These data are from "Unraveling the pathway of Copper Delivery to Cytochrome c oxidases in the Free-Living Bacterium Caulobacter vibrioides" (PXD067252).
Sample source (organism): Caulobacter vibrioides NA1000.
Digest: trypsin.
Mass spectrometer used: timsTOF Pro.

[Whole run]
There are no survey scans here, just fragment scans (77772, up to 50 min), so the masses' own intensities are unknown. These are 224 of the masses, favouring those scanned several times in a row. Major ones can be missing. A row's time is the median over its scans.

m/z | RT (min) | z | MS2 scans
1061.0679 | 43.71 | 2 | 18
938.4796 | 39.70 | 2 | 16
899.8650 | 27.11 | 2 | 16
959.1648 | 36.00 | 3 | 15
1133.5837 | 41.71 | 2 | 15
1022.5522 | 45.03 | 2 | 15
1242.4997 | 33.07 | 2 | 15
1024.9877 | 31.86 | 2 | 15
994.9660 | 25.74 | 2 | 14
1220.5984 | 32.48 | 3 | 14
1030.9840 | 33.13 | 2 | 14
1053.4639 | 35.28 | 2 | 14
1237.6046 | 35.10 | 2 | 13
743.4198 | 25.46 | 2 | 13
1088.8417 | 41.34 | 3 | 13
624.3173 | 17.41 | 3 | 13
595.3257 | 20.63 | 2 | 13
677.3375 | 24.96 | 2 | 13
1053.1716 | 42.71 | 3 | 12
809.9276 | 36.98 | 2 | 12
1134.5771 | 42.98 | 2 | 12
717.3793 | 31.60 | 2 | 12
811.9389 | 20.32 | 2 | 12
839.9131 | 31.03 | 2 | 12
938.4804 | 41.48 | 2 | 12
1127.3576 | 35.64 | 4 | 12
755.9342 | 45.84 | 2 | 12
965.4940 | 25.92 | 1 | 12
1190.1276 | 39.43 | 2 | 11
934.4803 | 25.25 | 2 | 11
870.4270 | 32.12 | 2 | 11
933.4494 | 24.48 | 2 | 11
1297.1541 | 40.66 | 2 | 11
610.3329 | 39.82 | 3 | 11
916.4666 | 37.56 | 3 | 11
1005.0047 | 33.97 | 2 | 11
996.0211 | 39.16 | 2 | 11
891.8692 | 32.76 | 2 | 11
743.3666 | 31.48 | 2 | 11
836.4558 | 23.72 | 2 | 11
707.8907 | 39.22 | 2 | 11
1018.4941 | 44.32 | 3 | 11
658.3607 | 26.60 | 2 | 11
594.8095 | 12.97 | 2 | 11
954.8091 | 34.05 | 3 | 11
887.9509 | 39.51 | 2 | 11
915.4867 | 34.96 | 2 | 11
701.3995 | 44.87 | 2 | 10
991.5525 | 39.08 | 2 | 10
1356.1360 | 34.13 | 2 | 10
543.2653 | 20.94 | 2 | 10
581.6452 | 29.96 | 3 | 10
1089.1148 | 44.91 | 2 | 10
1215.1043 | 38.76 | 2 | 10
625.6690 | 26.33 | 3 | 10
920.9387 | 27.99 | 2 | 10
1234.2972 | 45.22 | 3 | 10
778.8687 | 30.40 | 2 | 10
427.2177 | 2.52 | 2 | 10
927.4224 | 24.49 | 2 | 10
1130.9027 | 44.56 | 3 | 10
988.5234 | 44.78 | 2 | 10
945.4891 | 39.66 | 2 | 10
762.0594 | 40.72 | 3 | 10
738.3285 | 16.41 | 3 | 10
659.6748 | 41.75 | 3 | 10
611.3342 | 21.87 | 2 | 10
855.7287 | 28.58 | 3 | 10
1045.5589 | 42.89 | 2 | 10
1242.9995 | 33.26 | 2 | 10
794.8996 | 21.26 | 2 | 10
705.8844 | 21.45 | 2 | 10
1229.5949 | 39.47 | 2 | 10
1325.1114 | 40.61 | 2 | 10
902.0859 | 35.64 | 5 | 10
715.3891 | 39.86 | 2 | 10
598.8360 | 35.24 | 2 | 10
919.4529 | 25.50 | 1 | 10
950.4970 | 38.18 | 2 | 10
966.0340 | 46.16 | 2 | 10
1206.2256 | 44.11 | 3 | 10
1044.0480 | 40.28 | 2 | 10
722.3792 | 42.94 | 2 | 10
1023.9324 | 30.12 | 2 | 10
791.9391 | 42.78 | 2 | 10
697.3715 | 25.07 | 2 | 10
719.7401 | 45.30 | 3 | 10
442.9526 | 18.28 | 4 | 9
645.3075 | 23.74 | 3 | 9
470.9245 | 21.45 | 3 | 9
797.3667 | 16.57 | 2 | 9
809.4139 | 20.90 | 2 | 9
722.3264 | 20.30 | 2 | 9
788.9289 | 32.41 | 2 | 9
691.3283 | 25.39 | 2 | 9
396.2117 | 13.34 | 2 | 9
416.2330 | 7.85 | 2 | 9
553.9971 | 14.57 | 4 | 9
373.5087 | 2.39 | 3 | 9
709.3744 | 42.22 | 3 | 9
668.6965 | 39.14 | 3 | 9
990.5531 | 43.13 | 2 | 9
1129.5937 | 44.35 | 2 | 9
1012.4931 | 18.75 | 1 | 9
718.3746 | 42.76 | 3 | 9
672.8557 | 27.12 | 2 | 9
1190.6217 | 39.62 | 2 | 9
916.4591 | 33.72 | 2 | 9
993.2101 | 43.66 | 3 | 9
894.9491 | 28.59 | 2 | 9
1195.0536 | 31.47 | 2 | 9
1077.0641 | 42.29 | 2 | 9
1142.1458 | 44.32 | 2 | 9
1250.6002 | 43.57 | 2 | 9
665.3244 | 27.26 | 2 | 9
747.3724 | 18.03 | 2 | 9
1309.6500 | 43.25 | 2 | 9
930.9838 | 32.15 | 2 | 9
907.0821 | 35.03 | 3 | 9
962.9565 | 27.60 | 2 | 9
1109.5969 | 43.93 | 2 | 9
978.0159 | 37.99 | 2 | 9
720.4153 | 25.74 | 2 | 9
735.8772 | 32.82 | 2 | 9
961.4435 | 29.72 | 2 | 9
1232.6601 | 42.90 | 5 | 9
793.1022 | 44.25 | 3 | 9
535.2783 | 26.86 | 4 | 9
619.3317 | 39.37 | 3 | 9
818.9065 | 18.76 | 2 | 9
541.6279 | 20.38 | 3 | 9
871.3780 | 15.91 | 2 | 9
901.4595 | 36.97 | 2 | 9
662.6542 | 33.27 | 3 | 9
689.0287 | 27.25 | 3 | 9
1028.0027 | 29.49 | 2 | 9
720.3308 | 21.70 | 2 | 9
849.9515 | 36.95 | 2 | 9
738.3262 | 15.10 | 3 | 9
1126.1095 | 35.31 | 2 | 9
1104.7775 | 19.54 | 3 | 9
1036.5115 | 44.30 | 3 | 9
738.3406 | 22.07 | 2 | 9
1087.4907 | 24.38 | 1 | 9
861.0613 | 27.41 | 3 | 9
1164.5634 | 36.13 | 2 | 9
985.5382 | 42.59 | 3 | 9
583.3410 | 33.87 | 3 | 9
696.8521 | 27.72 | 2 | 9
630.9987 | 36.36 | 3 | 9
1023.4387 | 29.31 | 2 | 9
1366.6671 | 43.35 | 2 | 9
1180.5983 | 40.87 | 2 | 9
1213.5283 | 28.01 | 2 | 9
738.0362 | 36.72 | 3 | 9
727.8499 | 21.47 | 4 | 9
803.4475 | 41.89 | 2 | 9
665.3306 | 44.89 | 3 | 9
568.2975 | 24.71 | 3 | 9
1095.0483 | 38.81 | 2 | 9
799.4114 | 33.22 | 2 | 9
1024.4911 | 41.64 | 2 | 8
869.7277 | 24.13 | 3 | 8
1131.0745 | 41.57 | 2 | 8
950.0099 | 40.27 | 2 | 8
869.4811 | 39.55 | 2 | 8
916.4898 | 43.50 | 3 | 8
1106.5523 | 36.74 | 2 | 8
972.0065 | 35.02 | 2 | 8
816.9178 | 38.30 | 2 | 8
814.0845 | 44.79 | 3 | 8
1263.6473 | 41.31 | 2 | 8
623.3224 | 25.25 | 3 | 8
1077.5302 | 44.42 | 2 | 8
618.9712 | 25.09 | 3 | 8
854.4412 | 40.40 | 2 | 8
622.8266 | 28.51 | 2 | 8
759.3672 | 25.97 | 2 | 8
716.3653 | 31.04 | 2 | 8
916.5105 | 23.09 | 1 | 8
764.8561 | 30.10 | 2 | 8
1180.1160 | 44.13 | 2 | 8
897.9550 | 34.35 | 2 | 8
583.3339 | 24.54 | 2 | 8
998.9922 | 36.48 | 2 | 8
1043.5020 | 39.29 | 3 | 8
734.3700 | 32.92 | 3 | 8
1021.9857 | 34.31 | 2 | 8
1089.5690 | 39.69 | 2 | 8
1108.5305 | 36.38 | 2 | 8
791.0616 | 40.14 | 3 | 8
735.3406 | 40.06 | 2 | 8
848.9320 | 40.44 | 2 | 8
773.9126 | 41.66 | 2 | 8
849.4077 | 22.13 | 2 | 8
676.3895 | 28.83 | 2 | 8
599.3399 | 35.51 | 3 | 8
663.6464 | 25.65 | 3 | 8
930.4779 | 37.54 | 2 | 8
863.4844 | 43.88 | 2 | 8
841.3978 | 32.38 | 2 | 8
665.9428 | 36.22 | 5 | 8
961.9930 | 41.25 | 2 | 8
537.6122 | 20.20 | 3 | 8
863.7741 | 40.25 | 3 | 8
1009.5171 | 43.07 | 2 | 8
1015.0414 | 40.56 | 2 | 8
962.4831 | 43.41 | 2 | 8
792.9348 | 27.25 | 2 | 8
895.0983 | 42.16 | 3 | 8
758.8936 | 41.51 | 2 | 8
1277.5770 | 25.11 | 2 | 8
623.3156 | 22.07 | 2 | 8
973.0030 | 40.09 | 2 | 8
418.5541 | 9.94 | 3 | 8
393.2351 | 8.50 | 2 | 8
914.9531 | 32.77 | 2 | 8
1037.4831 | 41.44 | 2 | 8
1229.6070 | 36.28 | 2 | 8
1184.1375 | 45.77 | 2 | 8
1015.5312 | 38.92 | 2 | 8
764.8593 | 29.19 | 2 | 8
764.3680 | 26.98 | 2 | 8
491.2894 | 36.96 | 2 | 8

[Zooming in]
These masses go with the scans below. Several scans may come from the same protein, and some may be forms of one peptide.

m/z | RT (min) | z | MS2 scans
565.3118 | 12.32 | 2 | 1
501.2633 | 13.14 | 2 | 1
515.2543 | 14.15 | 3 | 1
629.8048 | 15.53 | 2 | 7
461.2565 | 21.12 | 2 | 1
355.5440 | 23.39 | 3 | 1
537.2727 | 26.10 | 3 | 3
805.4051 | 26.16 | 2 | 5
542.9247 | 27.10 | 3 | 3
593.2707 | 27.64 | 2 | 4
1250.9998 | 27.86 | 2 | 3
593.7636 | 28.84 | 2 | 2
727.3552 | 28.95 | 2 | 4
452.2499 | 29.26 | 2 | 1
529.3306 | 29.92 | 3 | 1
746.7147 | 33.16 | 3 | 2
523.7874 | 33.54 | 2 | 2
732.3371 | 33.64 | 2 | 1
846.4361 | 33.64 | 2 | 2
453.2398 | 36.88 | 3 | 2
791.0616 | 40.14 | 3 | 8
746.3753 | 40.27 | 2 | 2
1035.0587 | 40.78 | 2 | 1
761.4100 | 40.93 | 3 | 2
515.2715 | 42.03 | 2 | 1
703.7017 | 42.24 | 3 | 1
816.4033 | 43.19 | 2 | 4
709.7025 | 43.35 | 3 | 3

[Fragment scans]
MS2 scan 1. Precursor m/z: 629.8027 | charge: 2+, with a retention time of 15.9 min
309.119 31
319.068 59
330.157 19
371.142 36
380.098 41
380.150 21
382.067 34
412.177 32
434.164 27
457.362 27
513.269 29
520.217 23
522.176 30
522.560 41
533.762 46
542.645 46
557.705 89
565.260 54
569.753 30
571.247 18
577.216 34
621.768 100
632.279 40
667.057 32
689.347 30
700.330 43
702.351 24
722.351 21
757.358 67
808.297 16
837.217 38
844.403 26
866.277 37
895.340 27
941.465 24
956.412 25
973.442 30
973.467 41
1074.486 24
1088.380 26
Fragment annotation: 700.330 (y8); 757.358 (y9); 844.403 (y10); 973.442 (y11); 1074.486 (y12); 956.412 (y11-NH3)
Proposed sequence: LATESGPAGEGGGR
Posterior probability: 90%
Source protein: Small ribosomal subunit protein uS3 (rpsC, B8H4E0)

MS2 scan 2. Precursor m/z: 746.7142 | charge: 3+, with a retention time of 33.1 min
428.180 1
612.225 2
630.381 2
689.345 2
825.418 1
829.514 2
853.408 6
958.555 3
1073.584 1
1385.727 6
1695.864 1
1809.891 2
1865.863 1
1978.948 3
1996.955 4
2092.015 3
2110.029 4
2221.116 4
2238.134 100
Fragment annotation: 630.381 (y5); 829.514 (y7); 958.555 (y8); 1073.584 (y9); 1385.727 (y12); 1695.864 (y14); 1996.955 (y17); 2110.029 (y18); 853.408 (b7); 1865.863 (b16); 1978.948 (b17); 2092.015 (b18); 825.418 (a7); 2238.134 (prec); 428.180 (PNTD internal)
Proposed sequence: KLGEDFYPNTDEAKEQLIK
Posterior probability: 99%
Source protein: Conserved hypothetical cytosolic protein (CCNA_01139, A0A0H3C6K4)

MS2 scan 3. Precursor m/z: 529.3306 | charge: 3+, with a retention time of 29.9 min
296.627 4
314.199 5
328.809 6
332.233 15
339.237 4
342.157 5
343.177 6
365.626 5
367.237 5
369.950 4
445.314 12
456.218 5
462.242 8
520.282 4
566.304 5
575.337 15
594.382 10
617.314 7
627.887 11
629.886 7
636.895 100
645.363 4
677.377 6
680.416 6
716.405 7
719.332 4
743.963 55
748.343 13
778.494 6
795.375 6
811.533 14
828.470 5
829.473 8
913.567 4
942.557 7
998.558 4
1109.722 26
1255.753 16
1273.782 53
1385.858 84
Fragment annotation: 332.233 (y3); 445.314 (y4); 811.533 (y8); 1109.722 (y11); 636.895 (y12^2); 1385.858 (y13); 743.963 (y14^2); 627.887 (b12^2); 1255.753 (y12-NH3); 367.237 (PGVI internal)
Proposed sequence: VTIYAARPGVIIGKK
Posterior probability: 99%
Source protein: Small ribosomal subunit protein uS3 (rpsC, B8H4E0)

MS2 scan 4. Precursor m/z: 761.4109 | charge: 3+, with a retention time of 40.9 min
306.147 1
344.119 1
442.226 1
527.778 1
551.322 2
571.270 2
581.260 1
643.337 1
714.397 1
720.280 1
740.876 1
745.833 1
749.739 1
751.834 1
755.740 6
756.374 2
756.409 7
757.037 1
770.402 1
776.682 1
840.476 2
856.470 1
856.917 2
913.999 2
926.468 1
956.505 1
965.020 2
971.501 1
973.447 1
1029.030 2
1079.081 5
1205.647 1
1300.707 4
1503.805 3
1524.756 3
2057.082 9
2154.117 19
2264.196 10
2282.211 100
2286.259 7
Fragment annotation: 1300.707 (y11); 856.470 (y15^2); 913.999 (y16^2); 2057.082 (y18); 1029.030 (y18^2); 2154.117 (y19); 571.270 (b5); 442.226 (b8^2); 755.740 (prec-NH3^3); 2282.211 (prec)
Proposed sequence: KPETDAQLVAESIAQQLERR
Posterior probability: 90%
Source protein: Small ribosomal subunit protein uS3 (rpsC, B8H4E0)

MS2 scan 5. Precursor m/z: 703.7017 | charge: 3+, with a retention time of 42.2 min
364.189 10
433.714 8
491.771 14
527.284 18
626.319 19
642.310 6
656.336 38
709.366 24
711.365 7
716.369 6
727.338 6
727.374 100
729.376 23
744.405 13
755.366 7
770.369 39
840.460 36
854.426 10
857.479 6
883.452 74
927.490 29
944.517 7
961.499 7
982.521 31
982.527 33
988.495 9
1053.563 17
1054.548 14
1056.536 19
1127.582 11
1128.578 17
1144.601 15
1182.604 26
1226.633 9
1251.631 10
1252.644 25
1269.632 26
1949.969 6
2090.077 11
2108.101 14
Fragment annotation: 656.336 (y5); 727.374 (y6); 364.189 (y6^2); 840.460 (y7); 927.490 (y8); 1056.536 (y9); 1127.582 (y10); 1226.633 (y11); 642.310 (b6); 770.369 (b7); 883.452 (b8); 982.521 (b9); 491.771 (b9^2); 1053.563 (b10); 527.284 (b10^2); 1182.604 (b11); 1269.632 (b12); 709.366 (y6-H2O); 433.714 (b8-NH3^2); 1251.631 (b12-H2O); 626.319 (b12-H2O^2)
Proposed sequence: KPETDAQLVAESIAQ[-17.0265]QLER
Posterior probability: 35%
Close rivals: KPETDAQLVAESIAQQ[-17.0265]LER (prob. 35%)
The peaks do not settle the modification site.
Source protein: Small ribosomal subunit protein uS3 (rpsC, B8H4E0), if the peptide is right

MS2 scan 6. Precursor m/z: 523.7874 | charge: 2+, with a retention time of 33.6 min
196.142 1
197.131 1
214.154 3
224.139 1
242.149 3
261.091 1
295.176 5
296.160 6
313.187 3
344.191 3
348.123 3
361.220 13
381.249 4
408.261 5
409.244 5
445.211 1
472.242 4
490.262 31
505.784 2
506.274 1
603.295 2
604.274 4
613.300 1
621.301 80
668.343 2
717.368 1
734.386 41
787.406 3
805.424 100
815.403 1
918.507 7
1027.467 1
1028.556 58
Fragment annotation: 361.220 (y3); 490.262 (y4); 621.301 (y5); 734.386 (y6); 805.424 (y7); 918.507 (y8); 242.149 (b2); 313.187 (b3); 344.191 (y3-NH3); 603.295 (y5-H2O); 604.274 (y5-NH3); 787.406 (y7-H2O); 224.139 (b2-H2O); 295.176 (b3-H2O); 296.160 (b3-NH3); 408.261 (b4-H2O); 409.244 (b4-NH3); 668.343 (b6-H2O); 214.154 (a2); 261.091 (ME internal); 348.123 (MES internal); 445.211 (ALME internal)
Proposed sequence: QIALMESVR
Posterior probability: 99%
Source protein: Conserved hypothetical cytosolic protein (CCNA_01139, A0A0H3C6K4)

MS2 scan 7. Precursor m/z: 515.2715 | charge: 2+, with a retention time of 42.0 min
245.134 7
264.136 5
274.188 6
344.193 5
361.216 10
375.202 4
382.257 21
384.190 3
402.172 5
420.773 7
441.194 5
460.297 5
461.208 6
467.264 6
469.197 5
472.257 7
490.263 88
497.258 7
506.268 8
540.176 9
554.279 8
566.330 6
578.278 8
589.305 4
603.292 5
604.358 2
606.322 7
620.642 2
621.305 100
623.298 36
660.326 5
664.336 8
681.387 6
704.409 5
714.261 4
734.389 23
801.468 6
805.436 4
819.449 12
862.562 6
Compared with scan 6, this peptide measures about 17.03 Da lighter. Shared peaks include scan 6's y3, y4, y5 and y6.
Fragment annotation: 274.188 (y2); 361.216 (y3); 490.263 (y4); 621.305 (y5); 734.389 (y6); 344.193 (y3-NH3); 472.257 (y4-H2O); 603.292 (y5-H2O); 506.268 (prec-H2O^2); 245.134 (LM internal); 461.208 (LMES internal)
Proposed sequence: [-17.0265]-QIALMESVR
Posterior probability: 99%
Source protein: Conserved hypothetical cytosolic protein (CCNA_01139, A0A0H3C6K4)

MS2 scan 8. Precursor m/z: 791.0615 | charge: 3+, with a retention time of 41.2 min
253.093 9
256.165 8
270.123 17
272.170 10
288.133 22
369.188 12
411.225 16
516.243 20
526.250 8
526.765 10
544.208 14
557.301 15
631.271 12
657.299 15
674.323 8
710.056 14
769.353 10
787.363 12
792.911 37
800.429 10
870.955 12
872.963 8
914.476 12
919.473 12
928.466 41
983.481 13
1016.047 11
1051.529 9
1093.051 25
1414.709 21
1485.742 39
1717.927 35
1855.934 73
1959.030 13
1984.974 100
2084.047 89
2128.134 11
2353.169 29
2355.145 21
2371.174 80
Fragment annotation: none
Proposed sequence: unidentified

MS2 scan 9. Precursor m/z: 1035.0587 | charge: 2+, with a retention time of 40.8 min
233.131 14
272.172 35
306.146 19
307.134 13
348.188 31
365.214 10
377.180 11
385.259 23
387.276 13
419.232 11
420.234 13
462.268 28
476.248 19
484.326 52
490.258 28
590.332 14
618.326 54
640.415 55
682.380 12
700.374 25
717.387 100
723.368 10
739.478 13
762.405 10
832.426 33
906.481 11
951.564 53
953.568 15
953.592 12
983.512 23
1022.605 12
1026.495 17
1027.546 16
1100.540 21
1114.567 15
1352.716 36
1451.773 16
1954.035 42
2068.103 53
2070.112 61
Fragment annotation: 272.172 (y2); 385.259 (y3); 484.326 (y4); 640.415 (y6); 739.478 (y7); 951.564 (y9); 1022.605 (y10); 1352.716 (y14); 1451.773 (y15); 306.146 (b3); 419.232 (b4); 490.258 (b5); 618.326 (b6); 717.387 (b7); 832.426 (b8); 1954.035 (b20); 700.374 (b7-NH3); 1100.540 (b12-H2O); 590.332 (a6); 476.248 (YLAQ internal)
Proposed sequence: AAYLAQVDGGTAPDVGVVLRP
Posterior probability: 99%
Source protein: DUF2855 domain-containing protein (CCNA_03186, A0A0H3CCH5)

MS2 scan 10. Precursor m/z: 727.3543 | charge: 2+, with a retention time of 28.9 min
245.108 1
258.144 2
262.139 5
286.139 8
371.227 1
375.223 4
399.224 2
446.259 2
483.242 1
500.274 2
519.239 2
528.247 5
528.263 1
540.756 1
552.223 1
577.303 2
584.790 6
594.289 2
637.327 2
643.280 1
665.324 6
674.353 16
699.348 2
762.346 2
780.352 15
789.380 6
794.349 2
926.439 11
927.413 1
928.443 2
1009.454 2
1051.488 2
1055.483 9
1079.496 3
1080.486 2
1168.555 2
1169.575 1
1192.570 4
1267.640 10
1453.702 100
Fragment annotation: 262.139 (y2); 375.223 (y3); 446.259 (y4); 577.303 (y5); 674.353 (y6); 789.380 (y7); 926.439 (y8); 1055.483 (y9); 528.247 (y9^2); 1168.555 (y10); 584.790 (y10^2); 1267.640 (y11); 286.139 (b3); 399.224 (b4); 528.263 (b5); 665.324 (b6); 780.352 (b7); 1079.496 (b10); 1192.570 (b11); 519.239 (y9-H2O^2); 762.346 (b7-H2O); 258.144 (a3); 371.227 (a4); 500.274 (a5); 637.327 (a6); 1051.488 (a10); 1453.702 (prec)
Proposed sequence: GEVLEHDPMALDK
Posterior probability: 99%
Source protein: Small ribosomal subunit protein uS3 (rpsC, B8H4E0)

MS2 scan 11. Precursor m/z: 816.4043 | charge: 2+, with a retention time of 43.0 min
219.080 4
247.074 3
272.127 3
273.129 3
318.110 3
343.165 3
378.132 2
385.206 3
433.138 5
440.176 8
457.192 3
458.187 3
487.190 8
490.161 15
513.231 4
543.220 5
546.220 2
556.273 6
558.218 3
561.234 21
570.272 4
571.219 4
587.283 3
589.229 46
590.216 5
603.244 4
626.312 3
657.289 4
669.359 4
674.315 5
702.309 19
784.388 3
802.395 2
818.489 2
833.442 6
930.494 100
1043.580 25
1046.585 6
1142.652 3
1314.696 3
Fragment annotation: 833.442 (y7); 930.494 (y8); 1043.580 (y9); 1142.652 (y10); 1314.696 (y12); 247.074 (b2); 318.110 (b3); 433.138 (b4); 490.161 (b5); 589.229 (b6); 702.309 (b7); 571.219 (b6-H2O); 219.080 (a2); 561.234 (a6); 674.315 (a7); 385.206 (DGVI internal); 556.273 (PPDFV internal); 669.359 (PPDFVI internal)
Proposed sequence: DMADGVIPPDFVIDK
Posterior probability: 99%
Source protein: Conserved hypothetical cytosolic protein (CCNA_01139, A0A0H3C6K4)

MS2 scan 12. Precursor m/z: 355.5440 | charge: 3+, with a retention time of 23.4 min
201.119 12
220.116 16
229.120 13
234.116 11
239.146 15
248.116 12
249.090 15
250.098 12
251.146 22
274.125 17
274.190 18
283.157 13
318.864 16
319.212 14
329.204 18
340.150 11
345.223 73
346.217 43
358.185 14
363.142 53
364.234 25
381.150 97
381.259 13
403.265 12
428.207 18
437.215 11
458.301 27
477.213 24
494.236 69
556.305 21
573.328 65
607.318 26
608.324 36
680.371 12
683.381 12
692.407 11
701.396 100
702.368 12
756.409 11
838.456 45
Fragment annotation: 274.190 (y2); 345.223 (y3); 458.301 (y4); 573.328 (y5); 701.396 (y6); 838.456 (y7); 364.234 (b3); 607.318 (b5); 556.305 (y5-NH3); 683.381 (y6-H2O); 346.217 (b3-H2O); 229.120 (DL internal); 381.150 (HQD internal); 494.236 (LHQD internal)
Proposed sequence: LLHQDLAVR
Posterior probability: 99%
Source protein: Small ribosomal subunit protein uS3 (rpsC, B8H4E0)

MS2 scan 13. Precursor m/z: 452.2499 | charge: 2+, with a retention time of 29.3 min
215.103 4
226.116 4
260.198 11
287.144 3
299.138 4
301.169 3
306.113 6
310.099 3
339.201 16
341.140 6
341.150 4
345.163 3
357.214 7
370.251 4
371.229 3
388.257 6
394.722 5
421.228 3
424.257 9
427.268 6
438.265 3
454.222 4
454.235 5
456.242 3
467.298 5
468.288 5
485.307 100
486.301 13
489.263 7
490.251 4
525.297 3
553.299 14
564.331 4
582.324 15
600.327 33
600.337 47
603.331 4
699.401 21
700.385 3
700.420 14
Fragment annotation: 260.198 (y2); 388.257 (y3); 485.307 (y4); 600.337 (y5); 699.401 (y6); 371.229 (y3-NH3); 467.298 (y4-H2O); 468.288 (y4-NH3); 582.324 (y5-H2O); 215.103 (VD internal); 339.201 (PQL internal)
Proposed sequence: GFVDPQLK
Posterior probability: 99%
Source protein: glutathione transferase (CCNA_02936, A0A0H3CAC6)

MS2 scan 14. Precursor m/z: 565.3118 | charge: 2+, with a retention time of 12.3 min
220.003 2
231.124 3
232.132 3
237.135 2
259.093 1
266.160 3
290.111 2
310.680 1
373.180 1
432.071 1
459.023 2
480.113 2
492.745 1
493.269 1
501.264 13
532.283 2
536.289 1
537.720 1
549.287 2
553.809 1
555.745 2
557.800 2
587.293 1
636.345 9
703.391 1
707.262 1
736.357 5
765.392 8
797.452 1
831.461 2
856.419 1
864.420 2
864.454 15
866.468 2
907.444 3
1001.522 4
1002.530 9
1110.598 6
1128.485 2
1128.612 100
Fragment annotation: 636.345 (y5); 765.392 (y6); 864.454 (y7); 1001.522 (y8); 501.264 (y8^2); 266.160 (b2); 797.452 (b6); 492.745 (y8-NH3^2)
Proposed sequence: KHVEFREGK
Posterior probability: 99%
Source protein: Large ribosomal subunit protein bL33 (rpmG, B8GZL9)

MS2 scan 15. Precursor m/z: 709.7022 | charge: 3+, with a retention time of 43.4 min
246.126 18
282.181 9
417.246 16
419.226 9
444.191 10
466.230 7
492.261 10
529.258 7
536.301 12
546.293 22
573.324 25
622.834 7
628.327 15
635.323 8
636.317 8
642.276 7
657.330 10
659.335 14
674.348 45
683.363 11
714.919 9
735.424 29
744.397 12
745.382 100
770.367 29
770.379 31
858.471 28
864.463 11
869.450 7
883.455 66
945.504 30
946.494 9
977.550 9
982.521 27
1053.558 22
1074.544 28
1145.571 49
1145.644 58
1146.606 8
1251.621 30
Fragment annotation: 417.246 (y3); 546.293 (y4); 674.348 (y5); 745.382 (y6); 858.471 (y7); 945.504 (y8); 1074.544 (y9); 1145.571 (y10); 622.834 (y11^2); 770.367 (b7); 883.455 (b8); 982.521 (b9); 1053.558 (b10); 635.323 (b12^2); 529.258 (y4-NH3); 657.330 (y5-NH3); 1251.621 (b12-H2O); 642.276 (PETDAQ internal)
Proposed sequence: KPETDAQLVAESIAQQ[+0.9840]LER
Posterior probability: 90%
Source protein: Small ribosomal subunit protein uS3 (rpsC, B8H4E0)

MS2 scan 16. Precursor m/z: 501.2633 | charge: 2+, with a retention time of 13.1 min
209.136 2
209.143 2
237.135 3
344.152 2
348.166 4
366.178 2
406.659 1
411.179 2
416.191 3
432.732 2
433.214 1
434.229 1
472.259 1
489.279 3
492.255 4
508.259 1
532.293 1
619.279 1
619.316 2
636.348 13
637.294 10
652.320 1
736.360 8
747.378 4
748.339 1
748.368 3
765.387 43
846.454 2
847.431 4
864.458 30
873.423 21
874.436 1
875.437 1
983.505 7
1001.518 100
Against scan 14, the neutral mass is about 128.10 Da lighter. Recurring here: scan 14's y5, y6 and y7.
Fragment annotation: 489.279 (y4); 636.348 (y5); 765.387 (y6); 864.458 (y7); 432.732 (y7^2); 237.135 (b2); 366.178 (b3); 619.316 (y5-NH3); 747.378 (y6-H2O); 748.368 (y6-NH3); 846.454 (y7-H2O); 847.431 (y7-NH3); 348.166 (b3-H2O); 652.320 (b5-NH3); 209.143 (a2); 492.255 (prec-H2O^2); 1001.518 (prec)
Proposed sequence: HVEFREGK
Posterior probability: 99%
Source protein: Large ribosomal subunit protein bL33 (rpmG, B8GZL9)

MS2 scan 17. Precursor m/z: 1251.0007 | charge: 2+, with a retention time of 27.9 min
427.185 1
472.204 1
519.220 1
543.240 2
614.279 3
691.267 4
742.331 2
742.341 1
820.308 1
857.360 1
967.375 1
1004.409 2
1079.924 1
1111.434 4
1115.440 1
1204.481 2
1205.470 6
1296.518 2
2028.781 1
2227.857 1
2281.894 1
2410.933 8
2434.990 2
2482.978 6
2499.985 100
Fragment annotation: none
Proposed sequence: not identified
Part of the spectrum fits: AAEAEAAQDM[+15.9949]AEGGAGSFEGDHYEA [z=2] - 472.204 (b5); 519.220 (y4); 543.240 (b6); 614.279 (b7); 691.267 (y6); 742.341 (b8); 820.308 (y7); 857.360 (b9); 967.375 (y8); 1111.434 (y10); 1204.481 (b12); 1296.518 (y13); 2028.781 (y20); 2281.894 (b23); 2410.933 (b24)

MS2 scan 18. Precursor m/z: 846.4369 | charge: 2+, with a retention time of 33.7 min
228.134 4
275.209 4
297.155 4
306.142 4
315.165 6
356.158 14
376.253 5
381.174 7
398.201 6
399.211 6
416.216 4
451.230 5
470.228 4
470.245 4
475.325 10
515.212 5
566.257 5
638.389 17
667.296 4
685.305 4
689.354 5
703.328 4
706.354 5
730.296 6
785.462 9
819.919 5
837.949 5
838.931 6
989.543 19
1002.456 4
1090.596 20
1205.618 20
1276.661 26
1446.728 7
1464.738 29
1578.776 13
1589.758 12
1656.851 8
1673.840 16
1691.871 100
Fragment annotation: 275.209 (y2); 376.253 (y3); 475.325 (y4); 638.389 (y5); 785.462 (y6); 989.543 (y8); 1090.596 (y9); 1205.618 (y10); 1276.661 (y11); 689.354 (y12^2); 1464.738 (y13); 1578.776 (y14); 228.134 (b2); 315.165 (b3); 416.216 (b4); 703.328 (b7); 1446.728 (y13-H2O); 297.155 (b3-H2O); 398.201 (b4-H2O); 470.228 (b5-NH3); 685.305 (b7-H2O); 1691.871 (prec)
Proposed sequence: LNSTADTGFFYVTKK
Posterior probability: 99%
Source protein: Large ribosomal subunit protein bL33 (rpmG, B8GZL9)

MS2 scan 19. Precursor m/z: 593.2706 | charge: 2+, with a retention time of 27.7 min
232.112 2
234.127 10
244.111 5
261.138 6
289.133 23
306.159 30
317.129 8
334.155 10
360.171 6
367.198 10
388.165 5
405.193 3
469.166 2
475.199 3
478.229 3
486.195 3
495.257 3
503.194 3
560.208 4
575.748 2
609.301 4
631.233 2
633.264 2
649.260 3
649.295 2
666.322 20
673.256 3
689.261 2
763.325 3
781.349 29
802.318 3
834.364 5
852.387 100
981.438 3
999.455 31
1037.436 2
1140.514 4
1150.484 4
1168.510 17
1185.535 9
Fragment annotation: 367.198 (y3); 495.257 (y4); 609.301 (y5); 666.322 (y6); 781.349 (y7); 852.387 (y8); 999.455 (y9); 334.155 (b2); 405.193 (b3); 478.229 (y4-NH3); 649.295 (y6-NH3); 981.438 (y9-H2O); 802.318 (b7-NH3); 306.159 (a2); 1185.535 (prec)
Proposed sequence: WFADGNQYGK
Posterior probability: 99%
Source protein: Small ribosomal subunit protein uS3 (rpsC, B8H4E0)

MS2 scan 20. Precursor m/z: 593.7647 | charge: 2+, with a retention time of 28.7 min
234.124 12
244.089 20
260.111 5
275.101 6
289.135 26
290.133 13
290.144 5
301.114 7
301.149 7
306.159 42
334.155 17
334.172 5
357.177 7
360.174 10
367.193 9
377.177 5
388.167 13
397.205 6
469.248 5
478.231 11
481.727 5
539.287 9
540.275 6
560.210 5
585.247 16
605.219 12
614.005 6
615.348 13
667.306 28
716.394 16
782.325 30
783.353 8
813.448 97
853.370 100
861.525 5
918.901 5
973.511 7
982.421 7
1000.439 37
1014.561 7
Relative to scan 19, the neutral mass is about 0.99 Da heavier. The peaks in common include that scan's b2 and y3. Shifted by that mass: that scan's y6 to 667.306, y7 to 782.325, y8 to 853.370, y9 to 1000.439.
Fragment annotation: 367.193 (y3); 667.306 (y6); 782.325 (y7); 853.370 (y8); 1000.439 (y9); 334.155 (b2); 478.231 (y4-NH3); 982.421 (y9-H2O); 306.159 (a2); 585.247 (prec-NH3^2); 301.114 (GN[+0.9840]Q internal)
Proposed sequence: WFADGN[+0.9840]QYGK
Posterior probability: 75%
Close rivals: WFADGNQ[+0.9840]YGK (prob. 25%)
The peaks do not settle the modification site.
Source protein: Small ribosomal subunit protein uS3 (rpsC, B8H4E0)

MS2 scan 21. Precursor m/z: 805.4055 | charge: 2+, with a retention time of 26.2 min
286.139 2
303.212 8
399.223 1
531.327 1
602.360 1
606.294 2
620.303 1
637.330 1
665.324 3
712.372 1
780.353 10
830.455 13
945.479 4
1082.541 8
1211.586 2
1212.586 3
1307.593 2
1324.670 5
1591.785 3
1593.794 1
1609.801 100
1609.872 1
Relative to scan 10, the neutral mass is about 156.10 Da heavier. Recurring here: that scan's b3, b4, b6 and b7. Moved by the same mass: scan 10's y3 to 531.327 (y4 here), y4 to 602.360 (y5 here), y6 to 830.455 (y7 here), y7 to 945.479 (y8 here), y8 to 1082.541 (y9 here).
Fragment annotation: 303.212 (y2); 531.327 (y4); 602.360 (y5); 830.455 (y7); 945.479 (y8); 1082.541 (y9); 1211.586 (y10); 606.294 (y10^2); 1324.670 (y11); 712.372 (y12^2); 286.139 (b3); 399.223 (b4); 665.324 (b6); 780.353 (b7); 1307.593 (b12); 637.330 (a6); 1609.801 (prec); 1212.586 (y10 iso1)
Proposed sequence: GEVLEHDPMALDKR
Posterior probability: 99%
Source protein: Small ribosomal subunit protein uS3 (rpsC, B8H4E0)

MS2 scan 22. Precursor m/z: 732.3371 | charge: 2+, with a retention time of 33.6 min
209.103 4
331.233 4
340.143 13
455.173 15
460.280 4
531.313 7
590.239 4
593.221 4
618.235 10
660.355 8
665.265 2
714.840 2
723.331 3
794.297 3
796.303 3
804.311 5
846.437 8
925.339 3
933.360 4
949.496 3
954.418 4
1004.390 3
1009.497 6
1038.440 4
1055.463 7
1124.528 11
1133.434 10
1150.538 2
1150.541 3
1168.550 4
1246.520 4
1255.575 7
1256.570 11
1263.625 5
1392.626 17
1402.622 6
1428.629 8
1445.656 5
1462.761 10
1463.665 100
Fragment annotation: 331.233 (y3); 460.280 (y4); 531.313 (y5); 660.355 (y6); 846.437 (y7); 1009.497 (y8); 1124.528 (y9); 1255.575 (y10); 1392.626 (y11); 209.103 (b2); 340.143 (b3); 455.173 (b4); 618.235 (b5); 804.311 (b6); 933.360 (b7); 1004.390 (b8); 1133.434 (b9); 1246.520 (b10); 590.239 (a5); 723.331 (prec-H2O^2); 1463.665 (prec)
Proposed sequence: AHMDYWEAELAK
Posterior probability: 99%
Source protein: glutathione transferase (CCNA_02936, A0A0H3CAC6)

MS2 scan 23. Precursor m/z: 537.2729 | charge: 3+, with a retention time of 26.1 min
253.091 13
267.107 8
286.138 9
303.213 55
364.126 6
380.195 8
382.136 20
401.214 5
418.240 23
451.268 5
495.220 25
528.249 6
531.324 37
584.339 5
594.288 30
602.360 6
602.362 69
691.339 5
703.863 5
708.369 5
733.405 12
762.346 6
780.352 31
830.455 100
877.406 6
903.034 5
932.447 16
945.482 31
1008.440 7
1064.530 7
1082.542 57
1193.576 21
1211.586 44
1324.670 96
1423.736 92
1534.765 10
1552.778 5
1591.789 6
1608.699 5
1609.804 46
The same neutral mass as scan 21, in a different charge state and at about the same time. The peaks in common include scan 21's y2, y4, y5, y7, y8, y9, y10 and y11.
Fragment annotation: 303.213 (y2); 418.240 (y3); 531.324 (y4); 602.362 (y5); 733.405 (y6); 830.455 (y7); 945.482 (y8); 1082.542 (y9); 1211.586 (y10); 1324.670 (y11); 1423.736 (y12); 1552.778 (y13); 286.138 (b3); 780.352 (b7); 877.406 (b8); 1008.440 (b9); 401.214 (y3-NH3); 1064.530 (y9-H2O); 1193.576 (y10-H2O); 703.863 (y12-NH3^2); 1534.765 (y13-H2O); 762.346 (b7-H2O); 1609.804 (prec); 253.091 (HD internal); 267.107 (EH internal); 364.126 (EHD-H2O internal); 380.195 (LEH internal); 382.136 (EHD internal); 495.220 (LEHD internal); 528.249 (PMALD internal)
Proposed sequence: GEVLEHDPMALDKR
Posterior probability: 99%
Source protein: Small ribosomal subunit protein uS3 (rpsC, B8H4E0)

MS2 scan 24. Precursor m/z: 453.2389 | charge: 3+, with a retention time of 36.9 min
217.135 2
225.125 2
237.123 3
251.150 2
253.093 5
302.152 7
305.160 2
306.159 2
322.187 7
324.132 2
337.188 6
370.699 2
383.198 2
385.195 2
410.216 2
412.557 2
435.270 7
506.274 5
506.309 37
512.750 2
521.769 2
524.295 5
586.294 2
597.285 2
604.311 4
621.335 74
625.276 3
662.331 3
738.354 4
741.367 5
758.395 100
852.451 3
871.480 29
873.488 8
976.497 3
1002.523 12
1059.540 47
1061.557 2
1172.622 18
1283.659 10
Fragment annotation: 322.187 (y2); 435.270 (y3); 506.309 (y4); 621.335 (y5); 758.395 (y6); 871.480 (y7); 1002.523 (y8); 1059.540 (y9); 1172.622 (y10); 305.160 (y2-NH3); 604.311 (y5-NH3); 741.367 (y6-NH3); 370.699 (y6-H2O^2); 1283.659 (y11-NH3); 251.150 (LH internal); 253.093 (HD internal); 302.152 (IGM internal); 324.132 (HDA internal)
Proposed sequence: GQIGMLHDALFR
Posterior probability: 99%
Source protein: Conserved hypothetical cytosolic protein (CCNA_01139, A0A0H3C6K4)

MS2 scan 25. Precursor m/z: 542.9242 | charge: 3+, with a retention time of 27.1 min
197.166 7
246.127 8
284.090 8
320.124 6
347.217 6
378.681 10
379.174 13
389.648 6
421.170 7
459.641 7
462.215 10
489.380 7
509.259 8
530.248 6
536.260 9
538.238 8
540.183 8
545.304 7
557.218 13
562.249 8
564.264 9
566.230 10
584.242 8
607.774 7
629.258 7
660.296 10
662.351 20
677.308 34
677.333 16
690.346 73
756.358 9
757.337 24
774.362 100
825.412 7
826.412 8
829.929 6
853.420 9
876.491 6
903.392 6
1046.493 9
Compared with scan 2, the neutral mass is about 611.37 Da lighter. Recurring here: that scan's b7. Shifted by that mass: scan 2's y9 to 462.215 (y4 here), y12 to 774.362 (y7 here).
Fragment annotation: 462.215 (y4); 677.308 (y6); 774.362 (y7); 690.346 (b6); 853.420 (b7); 756.358 (y7-H2O); 757.337 (y7-NH3); 378.681 (y7-H2O^2); 379.174 (y7-NH3^2); 1046.493 (b9-H2O); 662.351 (a6); 825.412 (a7); 557.218 (PNTDE internal)
Proposed sequence: KLGEDFYPNTDEAK
Posterior probability: 90%
Source protein: Conserved hypothetical cytosolic protein (CCNA_01139, A0A0H3C6K4)

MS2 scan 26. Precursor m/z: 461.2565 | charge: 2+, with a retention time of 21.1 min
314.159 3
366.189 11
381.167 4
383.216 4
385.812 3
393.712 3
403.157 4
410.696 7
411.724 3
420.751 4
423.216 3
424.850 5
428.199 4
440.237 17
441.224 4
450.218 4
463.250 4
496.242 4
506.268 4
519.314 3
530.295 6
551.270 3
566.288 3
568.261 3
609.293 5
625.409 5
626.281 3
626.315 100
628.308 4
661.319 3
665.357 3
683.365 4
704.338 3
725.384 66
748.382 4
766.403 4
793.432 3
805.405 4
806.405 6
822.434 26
Fragment annotation: 383.216 (y3); 440.237 (y4); 626.315 (y5); 725.384 (y6); 822.434 (y7); 411.724 (y7^2); 366.189 (y3-NH3); 423.216 (y4-NH3); 609.293 (y5-NH3); 805.405 (y7-NH3); 381.167 (WGH internal)
Proposed sequence: VPVWGHAR
Posterior probability: 99%
Source protein: DUF2855 domain-containing protein (CCNA_03186, A0A0H3CCH5)

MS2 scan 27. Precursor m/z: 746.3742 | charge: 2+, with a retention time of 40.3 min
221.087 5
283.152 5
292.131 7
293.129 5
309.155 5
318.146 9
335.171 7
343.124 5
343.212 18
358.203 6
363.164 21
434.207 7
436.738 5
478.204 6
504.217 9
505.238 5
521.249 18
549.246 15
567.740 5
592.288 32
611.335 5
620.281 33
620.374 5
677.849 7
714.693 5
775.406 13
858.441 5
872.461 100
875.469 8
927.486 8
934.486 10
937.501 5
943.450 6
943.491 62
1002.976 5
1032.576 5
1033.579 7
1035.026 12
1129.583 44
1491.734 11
Fragment annotation: 343.212 (y3); 775.406 (y7); 872.461 (y8); 436.738 (y8^2); 943.491 (y9); 1129.583 (y10); 292.131 (b3); 363.164 (b4); 549.246 (b5); 620.281 (b6); 592.288 (y11-NH3^2); 335.171 (a4); 521.249 (a5); 1491.734 (prec)
Proposed sequence: YGAAWAPFVADAPR
Posterior probability: 90%
Source protein: DUF2855 domain-containing protein (CCNA_03186, A0A0H3CCH5)

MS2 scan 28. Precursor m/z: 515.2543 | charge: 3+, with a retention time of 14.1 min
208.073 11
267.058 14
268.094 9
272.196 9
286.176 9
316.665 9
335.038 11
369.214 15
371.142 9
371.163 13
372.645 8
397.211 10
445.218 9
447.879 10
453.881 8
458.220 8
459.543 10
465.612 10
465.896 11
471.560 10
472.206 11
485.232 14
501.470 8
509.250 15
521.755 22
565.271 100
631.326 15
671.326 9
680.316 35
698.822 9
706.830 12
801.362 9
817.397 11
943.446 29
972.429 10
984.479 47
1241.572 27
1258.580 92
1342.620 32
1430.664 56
Fragment annotation: 631.326 (y6); 817.397 (y8); 521.755 (y11^2); 565.271 (y12^2); 1258.580 (y13); 680.316 (y14^2); 453.881 (y14^3); 1430.664 (y15); 286.176 (b3); 706.830 (y15-H2O^2); 397.211 (b4-H2O); 509.250 (prec-H2O^3)
Proposed sequence: LATESGPAGEGGGRER
Posterior probability: 90%
Source protein: Small ribosomal subunit protein uS3 (rpsC, B8H4E0)

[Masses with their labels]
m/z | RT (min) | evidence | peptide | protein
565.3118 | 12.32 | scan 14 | KHVEFREGK | rpmG
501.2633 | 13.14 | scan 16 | HVEFREGK | rpmG
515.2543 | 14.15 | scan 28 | LATESGPAGEGGGRER | rpsC
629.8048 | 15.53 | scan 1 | LATESGPAGEGGGR | rpsC
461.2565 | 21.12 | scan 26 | VPVWGHAR | DUF2855 domain-containing protein (A0A0H3CCH5)
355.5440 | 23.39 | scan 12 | LLHQDLAVR | rpsC
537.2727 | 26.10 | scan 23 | GEVLEHDPMALDKR | rpsC
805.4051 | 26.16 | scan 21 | GEVLEHDPMALDKR | rpsC
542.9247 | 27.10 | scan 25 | KLGEDFYPNTDEAK | Conserved hypothetical cytosolic protein (A0A0H3C6K4)
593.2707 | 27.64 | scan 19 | WFADGNQYGK | rpsC
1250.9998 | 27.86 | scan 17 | unknown | -
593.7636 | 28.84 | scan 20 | WFADGN[+0.9840]QYGK (site uncertain) | rpsC
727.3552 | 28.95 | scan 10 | GEVLEHDPMALDK | rpsC
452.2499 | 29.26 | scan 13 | GFVDPQLK | glutathione transferase (A0A0H3CAC6)
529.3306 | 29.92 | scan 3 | VTIYAARPGVIIGKK | rpsC
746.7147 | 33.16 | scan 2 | KLGEDFYPNTDEAKEQLIK | Conserved hypothetical cytosolic protein (A0A0H3C6K4)
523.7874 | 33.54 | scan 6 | QIALMESVR | Conserved hypothetical cytosolic protein (A0A0H3C6K4)
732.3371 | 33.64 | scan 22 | AHMDYWEAELAK | glutathione transferase (A0A0H3CAC6)
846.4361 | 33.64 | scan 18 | LNSTADTGFFYVTKK | rpmG
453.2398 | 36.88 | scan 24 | GQIGMLHDALFR | Conserved hypothetical cytosolic protein (A0A0H3C6K4)
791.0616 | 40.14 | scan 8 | unknown | -
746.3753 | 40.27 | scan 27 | YGAAWAPFVADAPR | DUF2855 domain-containing protein (A0A0H3CCH5)
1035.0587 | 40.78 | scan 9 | AAYLAQVDGGTAPDVGVVLRP | DUF2855 domain-containing protein (A0A0H3CCH5)
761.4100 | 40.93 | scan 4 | KPETDAQLVAESIAQQLERR | rpsC
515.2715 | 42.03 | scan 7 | [-17.0265]-QIALMESVR | Conserved hypothetical cytosolic protein (A0A0H3C6K4)
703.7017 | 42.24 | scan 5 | KPETDAQLVAESIAQ[-17.0265]QLER (only a guess) | rpsC, if the peptide is right
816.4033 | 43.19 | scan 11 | DMADGVIPPDFVIDK | Conserved hypothetical cytosolic protein (A0A0H3C6K4)
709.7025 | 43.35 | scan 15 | KPETDAQLVAESIAQQ[+0.9840]LER | rpsC

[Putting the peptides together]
- Scans 1, 3, 4, 10, 12, 15, 19, 20, 21, 23 and 28: 9 peptides of Small ribosomal subunit protein uS3 (rpsC, B8H4E0). These scans cover residues 22-40, 66-80, 108-127 and 205-234 of its 250 residues. Scan 5 may belong here too.
- Scans 2, 6, 7, 11, 24 and 25: 5 peptides of Conserved hypothetical cytosolic protein (CCNA_01139, A0A0H3C6K4). These scans cover residues 190-204, 258-266, 337-355 and 487-498 of its 607 residues.
- Scans 9, 26 and 27: 3 peptides of DUF2855 domain-containing protein (CCNA_03186, A0A0H3CCH5). These scans cover residues 88-95, 323-336 and 351-371 of its 371 residues.
- Scans 13 and 22: 2 peptides of glutathione transferase (CCNA_02936, A0A0H3CAC6). These scans cover residues 140-159 of its 220 residues.
- Scans 14, 16 and 18: 3 peptides of Large ribosomal subunit protein bL33 (rpmG, B8GZL9). These scans cover residues 11-25 and 45-53 of its 55 residues.